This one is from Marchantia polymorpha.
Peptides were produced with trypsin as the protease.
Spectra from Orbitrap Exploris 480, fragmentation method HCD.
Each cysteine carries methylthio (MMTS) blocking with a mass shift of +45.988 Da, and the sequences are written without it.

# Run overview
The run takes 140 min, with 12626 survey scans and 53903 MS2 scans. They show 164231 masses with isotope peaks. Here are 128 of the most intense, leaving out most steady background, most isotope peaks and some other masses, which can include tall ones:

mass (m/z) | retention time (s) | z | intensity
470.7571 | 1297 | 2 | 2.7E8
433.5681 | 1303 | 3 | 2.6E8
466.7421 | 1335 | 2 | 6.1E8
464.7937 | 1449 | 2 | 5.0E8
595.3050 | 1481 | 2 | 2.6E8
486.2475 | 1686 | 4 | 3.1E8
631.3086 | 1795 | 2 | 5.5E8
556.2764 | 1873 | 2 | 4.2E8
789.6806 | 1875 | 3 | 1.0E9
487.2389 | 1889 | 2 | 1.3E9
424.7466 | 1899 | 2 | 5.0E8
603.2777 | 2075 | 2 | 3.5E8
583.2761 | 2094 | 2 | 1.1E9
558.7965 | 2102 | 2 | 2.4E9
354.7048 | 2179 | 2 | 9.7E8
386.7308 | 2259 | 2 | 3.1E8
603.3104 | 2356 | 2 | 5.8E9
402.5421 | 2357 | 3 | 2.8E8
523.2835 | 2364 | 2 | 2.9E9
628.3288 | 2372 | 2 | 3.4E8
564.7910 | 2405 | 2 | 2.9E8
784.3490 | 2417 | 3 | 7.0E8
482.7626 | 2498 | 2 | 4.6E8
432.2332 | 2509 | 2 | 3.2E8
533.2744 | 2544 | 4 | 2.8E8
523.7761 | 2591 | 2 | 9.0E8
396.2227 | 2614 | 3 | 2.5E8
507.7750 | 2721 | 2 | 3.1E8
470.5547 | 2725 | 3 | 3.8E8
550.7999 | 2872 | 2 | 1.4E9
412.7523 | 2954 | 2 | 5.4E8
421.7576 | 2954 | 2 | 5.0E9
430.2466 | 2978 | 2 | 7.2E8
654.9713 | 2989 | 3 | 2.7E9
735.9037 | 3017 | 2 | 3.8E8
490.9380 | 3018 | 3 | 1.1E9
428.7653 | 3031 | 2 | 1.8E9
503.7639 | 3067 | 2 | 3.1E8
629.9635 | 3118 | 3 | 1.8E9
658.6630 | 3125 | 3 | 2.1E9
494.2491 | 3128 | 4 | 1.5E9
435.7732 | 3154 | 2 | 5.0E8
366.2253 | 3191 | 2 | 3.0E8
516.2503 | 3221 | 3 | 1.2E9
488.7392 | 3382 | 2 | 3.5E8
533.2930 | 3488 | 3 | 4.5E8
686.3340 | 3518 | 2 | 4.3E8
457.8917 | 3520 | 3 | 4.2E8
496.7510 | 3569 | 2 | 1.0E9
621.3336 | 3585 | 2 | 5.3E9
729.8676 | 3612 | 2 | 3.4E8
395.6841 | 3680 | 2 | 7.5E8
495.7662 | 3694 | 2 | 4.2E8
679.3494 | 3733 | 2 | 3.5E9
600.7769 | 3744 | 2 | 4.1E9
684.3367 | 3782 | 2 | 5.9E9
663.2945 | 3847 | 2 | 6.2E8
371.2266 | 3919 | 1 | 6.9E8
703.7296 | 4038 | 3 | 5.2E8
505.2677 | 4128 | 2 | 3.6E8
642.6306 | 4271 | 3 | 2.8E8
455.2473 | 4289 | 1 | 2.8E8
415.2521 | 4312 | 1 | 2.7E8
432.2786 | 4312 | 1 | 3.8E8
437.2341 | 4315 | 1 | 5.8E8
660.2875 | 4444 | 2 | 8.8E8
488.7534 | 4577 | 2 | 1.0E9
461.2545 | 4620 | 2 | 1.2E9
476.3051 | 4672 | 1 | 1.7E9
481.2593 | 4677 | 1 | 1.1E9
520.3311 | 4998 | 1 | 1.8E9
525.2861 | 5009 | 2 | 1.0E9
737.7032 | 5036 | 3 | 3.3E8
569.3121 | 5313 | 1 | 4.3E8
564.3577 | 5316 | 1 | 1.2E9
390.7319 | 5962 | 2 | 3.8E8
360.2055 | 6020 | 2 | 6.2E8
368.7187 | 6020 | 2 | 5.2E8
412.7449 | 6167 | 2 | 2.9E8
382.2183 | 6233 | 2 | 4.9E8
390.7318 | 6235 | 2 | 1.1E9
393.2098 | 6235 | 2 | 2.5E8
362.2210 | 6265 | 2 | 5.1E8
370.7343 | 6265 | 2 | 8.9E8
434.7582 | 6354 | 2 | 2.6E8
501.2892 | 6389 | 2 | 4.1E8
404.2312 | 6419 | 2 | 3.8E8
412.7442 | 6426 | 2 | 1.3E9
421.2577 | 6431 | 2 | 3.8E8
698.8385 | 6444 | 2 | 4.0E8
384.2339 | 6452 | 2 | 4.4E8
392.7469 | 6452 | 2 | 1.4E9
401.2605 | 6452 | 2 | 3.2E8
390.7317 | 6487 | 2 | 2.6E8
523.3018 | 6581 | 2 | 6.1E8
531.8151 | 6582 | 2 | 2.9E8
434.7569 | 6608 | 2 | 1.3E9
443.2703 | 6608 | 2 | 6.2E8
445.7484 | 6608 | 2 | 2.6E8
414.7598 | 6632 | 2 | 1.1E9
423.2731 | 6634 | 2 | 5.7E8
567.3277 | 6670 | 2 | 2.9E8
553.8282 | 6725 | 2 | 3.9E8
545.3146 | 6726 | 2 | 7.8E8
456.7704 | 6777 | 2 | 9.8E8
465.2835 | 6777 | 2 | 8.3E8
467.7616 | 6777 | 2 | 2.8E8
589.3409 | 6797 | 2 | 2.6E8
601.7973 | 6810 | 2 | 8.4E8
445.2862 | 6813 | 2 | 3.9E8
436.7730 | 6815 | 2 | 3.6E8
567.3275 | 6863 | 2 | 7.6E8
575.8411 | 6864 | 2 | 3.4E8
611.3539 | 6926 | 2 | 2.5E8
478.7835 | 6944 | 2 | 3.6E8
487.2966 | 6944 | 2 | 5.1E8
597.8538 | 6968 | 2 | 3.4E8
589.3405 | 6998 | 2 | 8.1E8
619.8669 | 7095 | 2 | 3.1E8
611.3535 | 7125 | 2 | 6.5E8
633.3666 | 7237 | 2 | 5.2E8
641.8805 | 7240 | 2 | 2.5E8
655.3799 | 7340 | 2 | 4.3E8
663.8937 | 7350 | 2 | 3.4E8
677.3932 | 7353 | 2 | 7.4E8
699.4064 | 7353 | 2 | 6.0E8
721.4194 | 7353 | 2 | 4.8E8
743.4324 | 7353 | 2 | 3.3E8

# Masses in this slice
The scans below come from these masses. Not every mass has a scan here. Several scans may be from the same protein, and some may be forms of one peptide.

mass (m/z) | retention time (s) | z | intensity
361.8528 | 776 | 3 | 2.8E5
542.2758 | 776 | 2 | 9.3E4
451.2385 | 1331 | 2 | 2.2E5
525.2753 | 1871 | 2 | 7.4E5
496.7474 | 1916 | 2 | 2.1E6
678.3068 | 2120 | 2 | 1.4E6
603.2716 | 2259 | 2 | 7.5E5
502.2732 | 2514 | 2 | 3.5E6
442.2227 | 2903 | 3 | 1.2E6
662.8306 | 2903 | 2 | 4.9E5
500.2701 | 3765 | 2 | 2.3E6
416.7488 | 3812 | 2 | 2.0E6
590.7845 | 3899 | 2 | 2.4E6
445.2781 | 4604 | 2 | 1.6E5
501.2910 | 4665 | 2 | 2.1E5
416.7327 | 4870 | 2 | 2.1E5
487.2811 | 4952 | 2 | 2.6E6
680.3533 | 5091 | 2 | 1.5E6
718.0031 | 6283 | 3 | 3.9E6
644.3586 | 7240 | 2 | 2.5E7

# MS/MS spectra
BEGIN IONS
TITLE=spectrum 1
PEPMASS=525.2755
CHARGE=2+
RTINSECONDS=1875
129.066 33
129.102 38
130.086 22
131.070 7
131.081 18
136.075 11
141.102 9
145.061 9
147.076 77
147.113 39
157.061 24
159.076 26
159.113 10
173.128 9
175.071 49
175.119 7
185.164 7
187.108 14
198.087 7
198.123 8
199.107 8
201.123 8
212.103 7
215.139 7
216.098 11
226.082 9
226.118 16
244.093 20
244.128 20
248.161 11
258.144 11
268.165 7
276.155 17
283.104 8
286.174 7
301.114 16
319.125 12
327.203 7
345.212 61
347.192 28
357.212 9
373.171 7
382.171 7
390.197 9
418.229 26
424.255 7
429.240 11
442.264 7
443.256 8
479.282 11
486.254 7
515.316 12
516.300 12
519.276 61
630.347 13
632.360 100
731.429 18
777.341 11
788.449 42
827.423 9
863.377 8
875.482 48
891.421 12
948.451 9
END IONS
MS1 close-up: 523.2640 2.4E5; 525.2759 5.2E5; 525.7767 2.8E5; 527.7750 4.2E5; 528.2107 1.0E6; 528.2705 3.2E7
Assignment: SSSGVITAAEK [0.99]
From: Protein kinase domain-containing protein (AXG93_4905s1280, A0A176VHJ8)
Annotated peaks: 129.102 y1-18; 130.086 y1-17; 145.061 int SG; 147.076 a2; 147.113 y1; 157.061 b2-18; 175.071 b2; 215.139 int IT; 226.118 int SGV-18; 244.093 b3-18; 244.128 int SGV; 258.144 y2-18; 268.165 int ITA-18; 276.155 y2; 286.174 int ITA; 301.114 b4-18; 319.125 b4; 347.192 y3; 357.212 y7-18^2+; 373.171 int TAAE; 418.229 y4; 429.240 y9-18^2+; 519.276 y5; 632.360 y6; 731.429 y7; 788.449 y8; 875.482 y9

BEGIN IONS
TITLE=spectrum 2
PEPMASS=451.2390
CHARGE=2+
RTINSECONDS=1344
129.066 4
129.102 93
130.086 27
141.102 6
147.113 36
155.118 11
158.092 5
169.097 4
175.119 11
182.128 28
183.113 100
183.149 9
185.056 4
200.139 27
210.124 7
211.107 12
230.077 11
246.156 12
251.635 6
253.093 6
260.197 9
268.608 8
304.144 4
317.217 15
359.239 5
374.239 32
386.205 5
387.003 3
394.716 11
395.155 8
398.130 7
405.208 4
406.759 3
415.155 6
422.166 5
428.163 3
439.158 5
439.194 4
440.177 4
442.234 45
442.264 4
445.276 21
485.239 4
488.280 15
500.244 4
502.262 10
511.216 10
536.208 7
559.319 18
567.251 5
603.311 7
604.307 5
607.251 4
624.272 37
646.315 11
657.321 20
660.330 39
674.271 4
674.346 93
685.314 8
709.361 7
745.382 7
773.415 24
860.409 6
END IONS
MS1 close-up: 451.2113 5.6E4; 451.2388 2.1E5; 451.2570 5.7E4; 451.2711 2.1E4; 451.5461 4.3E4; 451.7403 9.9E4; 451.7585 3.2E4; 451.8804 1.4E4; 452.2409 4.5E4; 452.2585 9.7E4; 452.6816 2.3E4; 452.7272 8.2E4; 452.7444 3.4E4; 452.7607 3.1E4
Assignment: QVDNAGGLK [0.99]
From: AMP-dependent synthetase/ligase domain-containing protein (AXG93_4689s1420, A0A176WMJ8)
Annotated peaks: 129.066 int AG; 129.102 y1-18; 130.086 y1-17; 147.113 y1; 200.139 a2; 210.124 b2-18; 211.107 b2-17; 230.077 int DN; 260.197 y2; 317.217 y3; 374.239 y4; 439.194 b4-18; 440.177 b4-17; 442.234 p-18^2+; 445.276 y5; 511.216 b5-17; 559.319 y6; 567.251 b6-18; 624.272 b7-18; 657.321 y7-17; 674.346 y7; 773.415 y8

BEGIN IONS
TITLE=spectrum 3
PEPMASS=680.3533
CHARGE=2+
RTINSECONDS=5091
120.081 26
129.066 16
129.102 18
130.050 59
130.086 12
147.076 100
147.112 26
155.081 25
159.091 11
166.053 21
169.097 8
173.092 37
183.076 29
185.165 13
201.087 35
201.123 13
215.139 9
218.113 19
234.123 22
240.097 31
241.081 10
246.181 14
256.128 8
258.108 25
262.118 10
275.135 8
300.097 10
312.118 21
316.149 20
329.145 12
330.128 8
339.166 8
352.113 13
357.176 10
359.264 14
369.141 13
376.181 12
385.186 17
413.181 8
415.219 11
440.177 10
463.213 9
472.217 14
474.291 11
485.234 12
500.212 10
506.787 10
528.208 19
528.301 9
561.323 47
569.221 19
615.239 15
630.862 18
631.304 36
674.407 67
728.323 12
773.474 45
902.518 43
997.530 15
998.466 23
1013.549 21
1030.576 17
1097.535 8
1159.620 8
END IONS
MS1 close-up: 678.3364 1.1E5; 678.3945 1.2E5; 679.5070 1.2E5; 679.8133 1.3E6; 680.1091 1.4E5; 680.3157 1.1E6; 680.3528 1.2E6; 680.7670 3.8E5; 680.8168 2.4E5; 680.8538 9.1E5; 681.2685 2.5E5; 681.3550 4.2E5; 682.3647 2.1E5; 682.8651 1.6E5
Assignment: EAEQEVLSDLVK [0.99]
From: AMP-dependent synthetase/ligase domain-containing protein (AXG93_4689s1420, A0A176WMJ8)
Annotated peaks: 129.102 y1-18; 130.086 y1-17; 147.112 y1; 173.092 a2; 183.076 b2-18; 201.087 b2; 246.181 y2; 312.118 b3-18; 316.149 int LSD; 329.145 int AEQ; 330.128 b3; 339.166 int QEV-18; 357.176 int QEV; 359.264 y3; 415.219 int VLSD; 440.177 b4-18; 474.291 y4; 506.787 y9-18^2+; 561.323 y5; 569.221 b5-18; 674.407 y6; 773.474 y7; 902.518 y8; 1013.549 y9-17; 1030.576 y9; 1159.620 y10

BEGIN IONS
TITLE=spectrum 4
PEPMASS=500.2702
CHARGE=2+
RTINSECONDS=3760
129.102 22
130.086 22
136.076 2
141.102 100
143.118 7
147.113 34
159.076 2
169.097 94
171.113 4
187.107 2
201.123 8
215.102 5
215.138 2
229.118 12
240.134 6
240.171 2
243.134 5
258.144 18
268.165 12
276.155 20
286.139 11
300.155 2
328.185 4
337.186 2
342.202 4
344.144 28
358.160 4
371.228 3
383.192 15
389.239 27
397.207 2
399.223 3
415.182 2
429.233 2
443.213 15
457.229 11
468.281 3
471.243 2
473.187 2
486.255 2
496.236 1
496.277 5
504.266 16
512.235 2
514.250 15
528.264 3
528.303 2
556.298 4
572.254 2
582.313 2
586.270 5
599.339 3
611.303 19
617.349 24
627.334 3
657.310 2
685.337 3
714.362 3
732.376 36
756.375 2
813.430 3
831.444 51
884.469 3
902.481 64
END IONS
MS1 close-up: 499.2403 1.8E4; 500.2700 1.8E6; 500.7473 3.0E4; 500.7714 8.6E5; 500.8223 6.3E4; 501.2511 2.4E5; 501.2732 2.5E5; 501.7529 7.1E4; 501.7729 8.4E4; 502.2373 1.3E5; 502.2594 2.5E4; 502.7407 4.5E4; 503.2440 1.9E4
Assignment: PAVDLDLEK [0.99]
From: phosphoribosylformylglycinamidine synthase (AXG93_2015s1190, A0A176W4C9)
Annotated peaks: 129.102 y1-18; 130.086 y1-17; 141.102 a2; 143.118 int AV-28; 147.113 y1; 169.097 b2; 171.113 int AV; 187.107 int VD-28; 201.123 int DL-28; 215.102 int VD; 215.138 int LE-28; 229.118 int DL; 240.171 a3; 243.134 int LE; 258.144 y2-18; 268.165 b3; 276.155 y2; 286.139 int AVD; 328.185 int VDL; 342.202 int LDL; 344.144 int DLD; 358.160 int DLE; 371.228 y3-18; 383.192 b4; 389.239 y3; 399.223 int AVDL; 443.213 int VDLD; 457.229 int DLDL; 468.281 a5; 471.243 int LDLE; 486.255 y4-18; 496.277 b5; 504.266 y4; 599.339 y5-18; 611.303 b6; 617.349 y5; 714.362 y6-18; 732.376 y6; 813.430 y7-18; 831.444 y7; 884.469 y8-18; 902.481 y8

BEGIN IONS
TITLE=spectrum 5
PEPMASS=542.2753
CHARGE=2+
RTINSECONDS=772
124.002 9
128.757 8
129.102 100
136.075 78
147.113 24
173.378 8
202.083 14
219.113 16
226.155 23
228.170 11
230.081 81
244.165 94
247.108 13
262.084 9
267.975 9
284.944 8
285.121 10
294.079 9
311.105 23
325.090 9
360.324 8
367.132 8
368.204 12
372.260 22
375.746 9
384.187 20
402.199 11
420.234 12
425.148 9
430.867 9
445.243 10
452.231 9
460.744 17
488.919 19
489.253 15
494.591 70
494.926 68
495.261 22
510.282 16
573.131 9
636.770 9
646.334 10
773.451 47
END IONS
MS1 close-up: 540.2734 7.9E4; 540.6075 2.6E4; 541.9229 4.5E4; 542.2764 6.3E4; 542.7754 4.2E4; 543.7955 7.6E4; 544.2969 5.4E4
Assignment: YM(ox)NSTVKPK [0.99]
From: phosphoribosylformylglycinamidine synthase (AXG93_2015s1190, A0A176W4C9)
Annotated peaks: 129.102 y1-18; 136.075 Imm-Y; 147.113 y1; 226.155 y2-18; 244.165 y2; 247.108 b2-64; 311.105 b2; 372.260 y3; 402.199 int NSTV; 425.148 b3; 452.231 y8-17^2+; 460.744 y8^2+; 510.282 p-64^2+; 773.451 y7

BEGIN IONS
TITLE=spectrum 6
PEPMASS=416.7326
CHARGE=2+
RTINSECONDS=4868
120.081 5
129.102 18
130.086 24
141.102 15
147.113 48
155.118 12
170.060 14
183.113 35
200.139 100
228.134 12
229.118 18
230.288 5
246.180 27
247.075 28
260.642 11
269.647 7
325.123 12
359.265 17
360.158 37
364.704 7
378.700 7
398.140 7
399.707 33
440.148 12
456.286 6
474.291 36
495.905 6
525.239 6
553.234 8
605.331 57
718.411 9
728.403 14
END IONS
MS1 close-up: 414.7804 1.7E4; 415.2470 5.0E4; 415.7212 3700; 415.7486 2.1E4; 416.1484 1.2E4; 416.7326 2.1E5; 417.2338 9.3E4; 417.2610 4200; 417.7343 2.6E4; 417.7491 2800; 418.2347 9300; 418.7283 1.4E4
Assignment: NLMDLVK [0.95]
From: phosphoribosylformylglycinamidine synthase (AXG93_2015s1190, A0A176W4C9)
Annotated peaks: 129.102 y1-18; 130.086 y1-17; 147.113 y1; 200.139 a2; 228.134 b2; 229.118 int DL; 246.180 y2; 247.075 int MD; 359.265 y3; 360.158 int LMD; 456.286 y4-18; 474.291 y4; 605.331 y5; 718.411 y6

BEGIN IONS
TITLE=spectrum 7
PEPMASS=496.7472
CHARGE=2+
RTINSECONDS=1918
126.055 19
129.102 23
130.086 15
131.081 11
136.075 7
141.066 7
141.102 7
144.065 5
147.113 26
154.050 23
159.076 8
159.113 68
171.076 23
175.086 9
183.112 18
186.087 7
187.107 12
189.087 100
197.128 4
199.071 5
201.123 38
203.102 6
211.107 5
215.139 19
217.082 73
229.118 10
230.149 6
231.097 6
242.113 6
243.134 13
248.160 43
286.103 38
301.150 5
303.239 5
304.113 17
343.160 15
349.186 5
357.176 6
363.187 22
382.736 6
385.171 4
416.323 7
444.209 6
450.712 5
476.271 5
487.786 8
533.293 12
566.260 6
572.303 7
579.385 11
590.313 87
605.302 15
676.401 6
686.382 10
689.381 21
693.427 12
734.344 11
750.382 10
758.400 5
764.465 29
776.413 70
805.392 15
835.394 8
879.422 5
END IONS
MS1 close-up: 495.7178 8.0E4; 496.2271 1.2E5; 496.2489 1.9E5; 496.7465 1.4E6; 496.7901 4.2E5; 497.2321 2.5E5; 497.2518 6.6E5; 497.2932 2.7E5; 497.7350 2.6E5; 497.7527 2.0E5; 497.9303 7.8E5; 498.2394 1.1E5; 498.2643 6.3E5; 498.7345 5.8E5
Assignment: SESVGGIDTK [0.99]
From: phosphoribosylformylglycinamidine synthase (AXG93_2015s1190, A0A176W4C9)
Annotated peaks: 129.102 y1-18; 130.086 y1-17; 147.113 y1; 159.113 int SV-28; 187.107 int SV; 189.087 a2; 199.071 b2-18; 201.123 int ID-28; 217.082 b2; 229.118 int ID; 230.149 y2-18; 248.160 y2; 286.103 b3-18; 301.150 int SVGG; 304.113 b3; 343.160 int GGID; 363.187 y3; 385.171 b4-18; 476.271 y4; 533.293 y5; 572.303 y6-18; 590.313 y6; 689.381 y7; 758.400 y8-18; 776.413 y8

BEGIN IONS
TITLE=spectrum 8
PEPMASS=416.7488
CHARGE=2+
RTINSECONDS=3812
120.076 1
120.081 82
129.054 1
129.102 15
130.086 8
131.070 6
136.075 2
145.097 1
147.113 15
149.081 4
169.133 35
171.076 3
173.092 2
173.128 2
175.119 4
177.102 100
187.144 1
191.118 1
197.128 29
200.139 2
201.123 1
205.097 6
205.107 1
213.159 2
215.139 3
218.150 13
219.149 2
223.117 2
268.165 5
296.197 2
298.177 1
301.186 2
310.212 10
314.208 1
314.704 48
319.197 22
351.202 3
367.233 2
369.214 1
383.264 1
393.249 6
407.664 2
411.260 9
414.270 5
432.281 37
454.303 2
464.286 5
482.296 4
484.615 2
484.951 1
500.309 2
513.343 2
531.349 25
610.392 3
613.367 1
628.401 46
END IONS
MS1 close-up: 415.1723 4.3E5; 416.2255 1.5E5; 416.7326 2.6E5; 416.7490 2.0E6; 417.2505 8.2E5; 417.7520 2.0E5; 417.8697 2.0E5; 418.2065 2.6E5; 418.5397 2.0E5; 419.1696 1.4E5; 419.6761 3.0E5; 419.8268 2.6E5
Assignment: GFPVLTAK [0.99]
From: Aminopeptidase (AXG93_1193s1200, A0A176WNE6)
Annotated peaks: 120.081 Imm-F; 129.102 y1-18; 130.086 y1-17; 145.097 int TA-28; 147.113 y1; 169.133 int PV-28; 173.092 int TA; 177.102 a2; 187.144 int LT-28; 197.128 int PV; 200.139 y2-18; 201.123 y2-17; 205.097 b2; 213.159 int VL; 215.139 int LT; 218.150 y2; 296.197 int VLT-18; 301.186 y3-18; 310.212 int PVL; 314.208 int VLT; 314.704 y6^2+; 319.197 y3; 411.260 int PVLT; 414.270 y4-18; 432.281 y4; 482.296 int PVLTA; 513.343 y5-18; 531.349 y5; 610.392 y6-18; 628.401 y6

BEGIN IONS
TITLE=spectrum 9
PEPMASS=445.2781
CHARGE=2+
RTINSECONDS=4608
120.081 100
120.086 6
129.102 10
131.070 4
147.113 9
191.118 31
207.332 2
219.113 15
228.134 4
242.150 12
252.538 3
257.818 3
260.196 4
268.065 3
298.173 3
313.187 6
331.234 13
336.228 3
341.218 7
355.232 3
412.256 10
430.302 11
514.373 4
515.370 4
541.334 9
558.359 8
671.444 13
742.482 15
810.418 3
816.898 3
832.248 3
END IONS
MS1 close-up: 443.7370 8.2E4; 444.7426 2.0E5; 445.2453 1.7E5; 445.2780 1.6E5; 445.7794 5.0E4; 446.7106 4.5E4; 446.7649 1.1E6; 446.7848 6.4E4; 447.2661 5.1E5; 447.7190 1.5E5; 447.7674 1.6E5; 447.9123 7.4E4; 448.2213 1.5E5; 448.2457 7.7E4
Assignment: FALQVALK [0.99]
From: Aminopeptidase (AXG93_1193s1200, A0A176WNE6)
Annotated peaks: 120.081 Imm-F; 129.102 y1-18; 147.113 y1; 191.118 a2; 219.113 b2; 228.134 int QV; 242.150 int LQ; 260.196 y2; 313.187 int ALQ; 331.234 y3; 336.228 y6^2+; 341.218 int LQV; 412.256 int ALQV; 430.302 y4; 541.334 y5-17; 558.359 y5; 671.444 y6; 742.482 y7

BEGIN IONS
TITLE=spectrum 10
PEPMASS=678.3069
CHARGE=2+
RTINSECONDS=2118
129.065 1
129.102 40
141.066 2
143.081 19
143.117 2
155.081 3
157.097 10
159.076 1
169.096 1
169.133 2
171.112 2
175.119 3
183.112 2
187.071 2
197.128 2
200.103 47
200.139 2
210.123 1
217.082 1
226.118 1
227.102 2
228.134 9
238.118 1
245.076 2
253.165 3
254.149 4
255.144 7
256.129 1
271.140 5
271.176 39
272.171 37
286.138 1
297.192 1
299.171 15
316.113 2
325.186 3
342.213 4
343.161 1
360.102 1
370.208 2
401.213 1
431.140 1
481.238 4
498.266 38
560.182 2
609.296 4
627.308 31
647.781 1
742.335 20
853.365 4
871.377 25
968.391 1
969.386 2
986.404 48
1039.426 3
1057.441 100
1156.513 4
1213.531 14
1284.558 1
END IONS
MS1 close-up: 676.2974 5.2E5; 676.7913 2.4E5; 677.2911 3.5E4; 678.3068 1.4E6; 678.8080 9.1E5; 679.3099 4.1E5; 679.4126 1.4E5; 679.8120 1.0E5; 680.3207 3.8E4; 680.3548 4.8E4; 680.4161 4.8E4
Assignment: AAGVADEDEPEPR [0.99]
From: Plasma-membrane choline transporter-domain-containing protein (Mp_1g24820, A0AAF6ATZ8)
Annotated peaks: 129.065 int AG; 129.102 int GV-28; 143.081 b2; 143.117 int VA-28; 157.097 int GV; 159.076 int AD-28; 171.112 int VA; 175.119 y1; 187.071 int AD; 200.103 b3; 217.082 int DE-28; 227.102 int EP; 228.134 int AGV; 245.076 int DE; 255.144 y2-17; 271.176 a4; 272.171 y2; 286.138 int VAD; 299.171 b4; 316.113 int ADE; 342.213 a5; 343.161 int GVAD; 360.102 int DED; 370.208 b5; 401.213 y3; 431.140 int ADED; 481.238 y4-17; 498.266 y4; 609.296 y5-18; 627.308 y5; 742.335 y6; 853.365 y7-18; 871.377 y7; 968.391 y8-18; 969.386 y8-17; 986.404 y8; 1039.426 y9-18; 1057.441 y9; 1156.513 y10; 1213.531 y11; 1284.558 y12

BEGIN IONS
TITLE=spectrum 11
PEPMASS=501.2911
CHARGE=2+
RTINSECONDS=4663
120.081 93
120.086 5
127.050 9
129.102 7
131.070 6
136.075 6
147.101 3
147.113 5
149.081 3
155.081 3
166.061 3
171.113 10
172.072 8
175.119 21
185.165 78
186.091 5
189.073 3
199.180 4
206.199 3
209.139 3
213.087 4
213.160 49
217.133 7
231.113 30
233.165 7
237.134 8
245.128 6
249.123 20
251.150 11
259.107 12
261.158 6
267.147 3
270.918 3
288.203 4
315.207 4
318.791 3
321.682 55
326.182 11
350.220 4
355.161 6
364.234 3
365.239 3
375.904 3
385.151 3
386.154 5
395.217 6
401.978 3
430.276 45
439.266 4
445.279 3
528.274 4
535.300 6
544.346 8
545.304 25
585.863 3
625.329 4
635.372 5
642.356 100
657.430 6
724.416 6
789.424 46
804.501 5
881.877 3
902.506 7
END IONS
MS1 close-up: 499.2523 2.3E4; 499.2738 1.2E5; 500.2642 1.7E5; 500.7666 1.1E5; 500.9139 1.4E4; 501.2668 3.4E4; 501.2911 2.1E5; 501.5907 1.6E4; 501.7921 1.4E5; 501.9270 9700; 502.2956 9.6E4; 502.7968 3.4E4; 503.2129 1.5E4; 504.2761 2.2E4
Assignment: VLFPDAAIR [0.99]
From: phosphoribosylformylglycinamidine synthase (AXG93_2015s1190, A0A176W4C9)
Annotated peaks: 120.081 Imm-F; 175.119 y1; 185.165 a2; 213.087 int PD; 213.160 b2; 217.133 int FP-28; 233.165 int LF-28; 245.128 int FP; 261.158 int LF; 288.203 y2; 321.682 y6^2+; 355.161 int PDAA; 395.217 y7^2+; 430.276 y4; 439.266 b4-18; 528.274 y5-17; 545.304 y5; 625.329 b6-18; 642.356 y6; 789.424 y7; 902.506 y8

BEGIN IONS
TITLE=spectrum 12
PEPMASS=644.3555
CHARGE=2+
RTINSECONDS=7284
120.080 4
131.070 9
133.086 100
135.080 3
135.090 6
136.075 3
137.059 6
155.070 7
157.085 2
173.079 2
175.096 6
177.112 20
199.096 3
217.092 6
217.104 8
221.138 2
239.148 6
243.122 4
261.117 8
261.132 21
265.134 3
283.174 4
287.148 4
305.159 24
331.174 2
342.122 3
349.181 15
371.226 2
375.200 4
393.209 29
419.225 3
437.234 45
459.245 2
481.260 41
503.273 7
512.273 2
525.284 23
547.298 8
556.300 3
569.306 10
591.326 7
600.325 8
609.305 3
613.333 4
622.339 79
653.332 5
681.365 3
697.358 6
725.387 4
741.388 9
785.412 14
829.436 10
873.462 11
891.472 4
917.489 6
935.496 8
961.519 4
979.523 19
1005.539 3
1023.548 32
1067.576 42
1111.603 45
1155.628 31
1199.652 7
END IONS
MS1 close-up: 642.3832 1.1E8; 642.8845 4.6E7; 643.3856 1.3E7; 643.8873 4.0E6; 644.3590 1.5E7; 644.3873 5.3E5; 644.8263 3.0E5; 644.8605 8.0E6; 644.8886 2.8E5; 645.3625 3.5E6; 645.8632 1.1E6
Assignment: none found

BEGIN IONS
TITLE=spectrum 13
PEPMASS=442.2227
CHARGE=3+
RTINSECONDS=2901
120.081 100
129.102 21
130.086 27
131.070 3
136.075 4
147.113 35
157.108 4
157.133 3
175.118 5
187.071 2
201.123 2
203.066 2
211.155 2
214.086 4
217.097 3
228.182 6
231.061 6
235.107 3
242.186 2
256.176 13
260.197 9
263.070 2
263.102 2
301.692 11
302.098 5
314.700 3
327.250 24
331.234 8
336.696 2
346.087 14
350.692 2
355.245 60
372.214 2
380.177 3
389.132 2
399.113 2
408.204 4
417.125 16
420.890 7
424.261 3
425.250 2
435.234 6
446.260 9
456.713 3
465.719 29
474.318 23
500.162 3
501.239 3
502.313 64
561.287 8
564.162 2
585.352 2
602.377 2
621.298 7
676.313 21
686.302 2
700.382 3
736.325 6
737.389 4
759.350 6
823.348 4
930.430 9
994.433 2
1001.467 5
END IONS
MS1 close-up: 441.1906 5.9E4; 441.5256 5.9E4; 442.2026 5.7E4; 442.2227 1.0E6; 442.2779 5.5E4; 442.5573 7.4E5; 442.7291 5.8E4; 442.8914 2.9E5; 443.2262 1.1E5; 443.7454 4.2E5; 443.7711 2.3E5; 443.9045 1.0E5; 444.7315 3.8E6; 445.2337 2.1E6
Assignment: RVVFM(ox)DDDAIK [0.99]
From: AMP-dependent synthetase/ligase domain-containing protein (AXG93_4689s1420, A0A176WMJ8)
Annotated peaks: 120.081 b2-17^2+; 129.102 y1-18; 130.086 y1-17; 147.113 y1; 187.071 int DA; 203.066 int DD-28; 228.182 a2; 231.061 int DD; 242.186 y2-18; 256.176 b2; 260.197 y2; 263.070 int M(ox)D; 302.098 int DDA; 327.250 a3; 331.234 y3; 346.087 int DDD; 355.245 b3; 417.125 int DDDA; 420.890 p-64^3+; 446.260 y4; 474.318 a4; 502.313 b4; 561.287 y5; 585.352 b5-64; 676.313 y6; 759.350 y7-64; 823.348 y7; 930.430 b8-64; 994.433 b8; 1001.467 b9-64

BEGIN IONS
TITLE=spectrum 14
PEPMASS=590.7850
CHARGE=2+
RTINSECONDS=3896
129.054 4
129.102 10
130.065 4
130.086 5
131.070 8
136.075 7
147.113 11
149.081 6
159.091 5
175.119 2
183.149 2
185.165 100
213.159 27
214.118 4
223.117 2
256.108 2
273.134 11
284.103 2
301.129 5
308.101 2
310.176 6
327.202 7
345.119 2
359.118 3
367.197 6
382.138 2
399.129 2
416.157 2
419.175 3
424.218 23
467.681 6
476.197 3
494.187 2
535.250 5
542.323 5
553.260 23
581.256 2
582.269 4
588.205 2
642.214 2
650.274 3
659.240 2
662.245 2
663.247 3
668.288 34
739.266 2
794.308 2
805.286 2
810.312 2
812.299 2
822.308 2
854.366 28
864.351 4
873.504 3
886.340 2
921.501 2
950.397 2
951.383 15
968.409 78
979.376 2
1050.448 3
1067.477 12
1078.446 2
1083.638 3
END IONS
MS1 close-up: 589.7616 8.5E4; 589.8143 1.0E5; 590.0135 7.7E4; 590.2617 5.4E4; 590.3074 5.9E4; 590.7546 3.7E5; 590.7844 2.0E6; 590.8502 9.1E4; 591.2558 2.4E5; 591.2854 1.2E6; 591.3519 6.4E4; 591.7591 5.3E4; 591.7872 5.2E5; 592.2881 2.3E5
Assignment: LVNWDEGGYK [0.99]
From: AMP-dependent synthetase/ligase domain-containing protein (AXG93_4689s1420, A0A176WMJ8)
Annotated peaks: 129.102 y1-18; 130.086 y1-17; 136.075 Imm-Y; 147.113 y1; 159.091 Imm-W; 185.165 a2; 213.159 b2; 214.118 int VN; 273.134 int NW-28; 301.129 int NW; 310.176 y2; 327.202 b3; 359.118 int DEGG; 367.197 y3; 416.157 int NWD; 419.175 y7-17^2+; 424.218 y4; 476.197 y8-17^2+; 535.250 y5-18; 553.260 y5; 582.269 p-17^2+; 650.274 y6-18; 668.288 y6; 854.366 y7; 950.397 y8-18; 951.383 y8-17; 968.409 y8; 1050.448 y9-17; 1067.477 y9

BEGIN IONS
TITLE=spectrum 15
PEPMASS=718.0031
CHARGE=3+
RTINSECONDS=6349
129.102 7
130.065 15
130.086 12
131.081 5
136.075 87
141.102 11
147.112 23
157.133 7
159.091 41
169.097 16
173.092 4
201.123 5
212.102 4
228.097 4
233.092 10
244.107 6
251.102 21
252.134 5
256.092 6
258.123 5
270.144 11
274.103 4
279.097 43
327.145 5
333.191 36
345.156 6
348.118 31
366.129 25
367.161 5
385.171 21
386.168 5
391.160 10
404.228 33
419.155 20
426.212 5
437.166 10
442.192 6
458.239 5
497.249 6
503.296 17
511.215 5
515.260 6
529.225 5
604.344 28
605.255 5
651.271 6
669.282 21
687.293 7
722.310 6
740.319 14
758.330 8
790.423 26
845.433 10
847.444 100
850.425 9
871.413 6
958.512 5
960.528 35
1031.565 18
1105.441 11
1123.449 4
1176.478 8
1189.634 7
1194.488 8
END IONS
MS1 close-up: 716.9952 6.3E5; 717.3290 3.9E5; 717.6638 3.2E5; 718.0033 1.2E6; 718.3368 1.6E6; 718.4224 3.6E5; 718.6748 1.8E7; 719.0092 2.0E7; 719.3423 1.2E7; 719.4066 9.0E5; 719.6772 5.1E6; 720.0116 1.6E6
Assignment: unknown
Some peaks fit a peptide that may have been co-isolated: YDSAPATDGSGTALGWTVAWK [z=3] - 147.112 y1; 279.097 b2; 333.191 y2; 366.129 b3; 404.228 y3; 437.166 b4; 503.296 y4; 604.344 y5; 605.255 b6; 790.423 y6; 847.444 y7; 960.528 y8; 1031.565 y9; 1123.449 b12; 1189.634 y11; 1194.488 b13

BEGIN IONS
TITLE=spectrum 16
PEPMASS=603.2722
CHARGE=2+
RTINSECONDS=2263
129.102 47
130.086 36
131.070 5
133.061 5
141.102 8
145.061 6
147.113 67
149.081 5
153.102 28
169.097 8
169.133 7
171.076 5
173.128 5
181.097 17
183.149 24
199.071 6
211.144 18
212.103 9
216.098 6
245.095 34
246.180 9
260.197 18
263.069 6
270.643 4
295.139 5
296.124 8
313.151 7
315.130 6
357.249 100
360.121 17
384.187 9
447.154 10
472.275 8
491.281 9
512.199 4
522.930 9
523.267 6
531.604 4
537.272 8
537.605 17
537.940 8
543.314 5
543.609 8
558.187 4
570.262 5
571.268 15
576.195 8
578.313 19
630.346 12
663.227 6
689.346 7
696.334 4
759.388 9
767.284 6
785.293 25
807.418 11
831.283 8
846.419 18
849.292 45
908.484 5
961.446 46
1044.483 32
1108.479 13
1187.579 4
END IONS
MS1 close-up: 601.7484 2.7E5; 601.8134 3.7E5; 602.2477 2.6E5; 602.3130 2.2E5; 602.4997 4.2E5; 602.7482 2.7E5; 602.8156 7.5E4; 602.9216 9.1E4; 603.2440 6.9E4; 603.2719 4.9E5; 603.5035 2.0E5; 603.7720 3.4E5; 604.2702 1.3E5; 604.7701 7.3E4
Assignment: PM(ox)DSESADPLK [0.99]
From: SET domain-containing protein (AXG93_3932s1050, A0A176VJ79)
Annotated peaks: 129.102 y1-18; 130.086 y1-17; 147.113 y1; 181.097 b2-64; 183.149 int PL-28; 211.144 int PL; 245.095 b2; 260.197 y2; 263.069 int M(ox)D; 296.124 b3-64; 357.249 y3; 360.121 b3; 447.154 b4; 472.275 y4; 512.199 b5-64; 543.314 y5; 558.187 b5-18; 571.268 p-64^2+; 576.195 b5; 630.346 y6; 663.227 b6; 759.388 y7; 785.293 b8-64; 831.283 b8-18; 846.419 y8; 849.292 b8; 961.446 y9; 1044.483 y10-64; 1108.479 y10

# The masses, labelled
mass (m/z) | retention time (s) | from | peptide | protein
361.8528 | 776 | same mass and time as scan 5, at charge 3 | YM(ox)NSTVKPK | phosphoribosylformylglycinamidine synthase (A0A176W4C9)
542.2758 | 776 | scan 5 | YM(ox)NSTVKPK | phosphoribosylformylglycinamidine synthase (A0A176W4C9)
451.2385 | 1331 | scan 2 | QVDNAGGLK | AMP-dependent synthetase/ligase domain-containing protein (A0A176WMJ8)
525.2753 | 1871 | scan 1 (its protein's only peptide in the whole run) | SSSGVITAAEK | Protein kinase domain-containing protein (A0A176VHJ8) (rests on one peptide)
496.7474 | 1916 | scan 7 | SESVGGIDTK | phosphoribosylformylglycinamidine synthase (A0A176W4C9)
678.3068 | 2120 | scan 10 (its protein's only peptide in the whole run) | AAGVADEDEPEPR | Plasma-membrane choline transporter-domain-containing protein (A0AAF6ATZ8) (rests on one peptide)
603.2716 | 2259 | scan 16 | PM(ox)DSESADPLK | SET domain-containing protein (A0A176VJ79)
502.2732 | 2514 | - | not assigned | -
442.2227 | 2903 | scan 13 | RVVFM(ox)DDDAIK | AMP-dependent synthetase/ligase domain-containing protein (A0A176WMJ8)
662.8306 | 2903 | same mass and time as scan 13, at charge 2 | RVVFM(ox)DDDAIK | AMP-dependent synthetase/ligase domain-containing protein (A0A176WMJ8)
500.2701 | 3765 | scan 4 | PAVDLDLEK | phosphoribosylformylglycinamidine synthase (A0A176W4C9)
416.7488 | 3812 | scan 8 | GFPVLTAK | Aminopeptidase (A0A176WNE6)
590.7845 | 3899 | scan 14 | LVNWDEGGYK | AMP-dependent synthetase/ligase domain-containing protein (A0A176WMJ8)
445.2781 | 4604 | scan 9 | FALQVALK | Aminopeptidase (A0A176WNE6)
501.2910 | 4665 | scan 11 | VLFPDAAIR | phosphoribosylformylglycinamidine synthase (A0A176W4C9)
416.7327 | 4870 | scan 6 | NLMDLVK | phosphoribosylformylglycinamidine synthase (A0A176W4C9)
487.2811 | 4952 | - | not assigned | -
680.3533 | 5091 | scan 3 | EAEQEVLSDLVK | AMP-dependent synthetase/ligase domain-containing protein (A0A176WMJ8)
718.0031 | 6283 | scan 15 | not assigned | -
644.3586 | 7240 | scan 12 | likely a PEG-type polymer or detergent, in a series 44.026 Da apart in neutral mass | -

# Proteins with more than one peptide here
- Scans 2, 3, 13 and 14: 4 peptides of AMP-dependent synthetase/ligase domain-containing protein (AXG93_4689s1420, A0A176WMJ8). These scans cover residues 347-357, 512-520, 629-638 and 775-786 of its 840 residues.
- Scans 4, 5, 6, 7 and 11: 5 peptides of phosphoribosylformylglycinamidine synthase (AXG93_2015s1190, A0A176W4C9). These scans cover residues 100-109, 360-366, 729-737, 1162-1170 and 1340-1348 of its 1440 residues.
- Scans 8 and 9: 2 peptides of Aminopeptidase (AXG93_1193s1200, A0A176WNE6). These scans cover residues 279-286 and 500-507 of its 903 residues.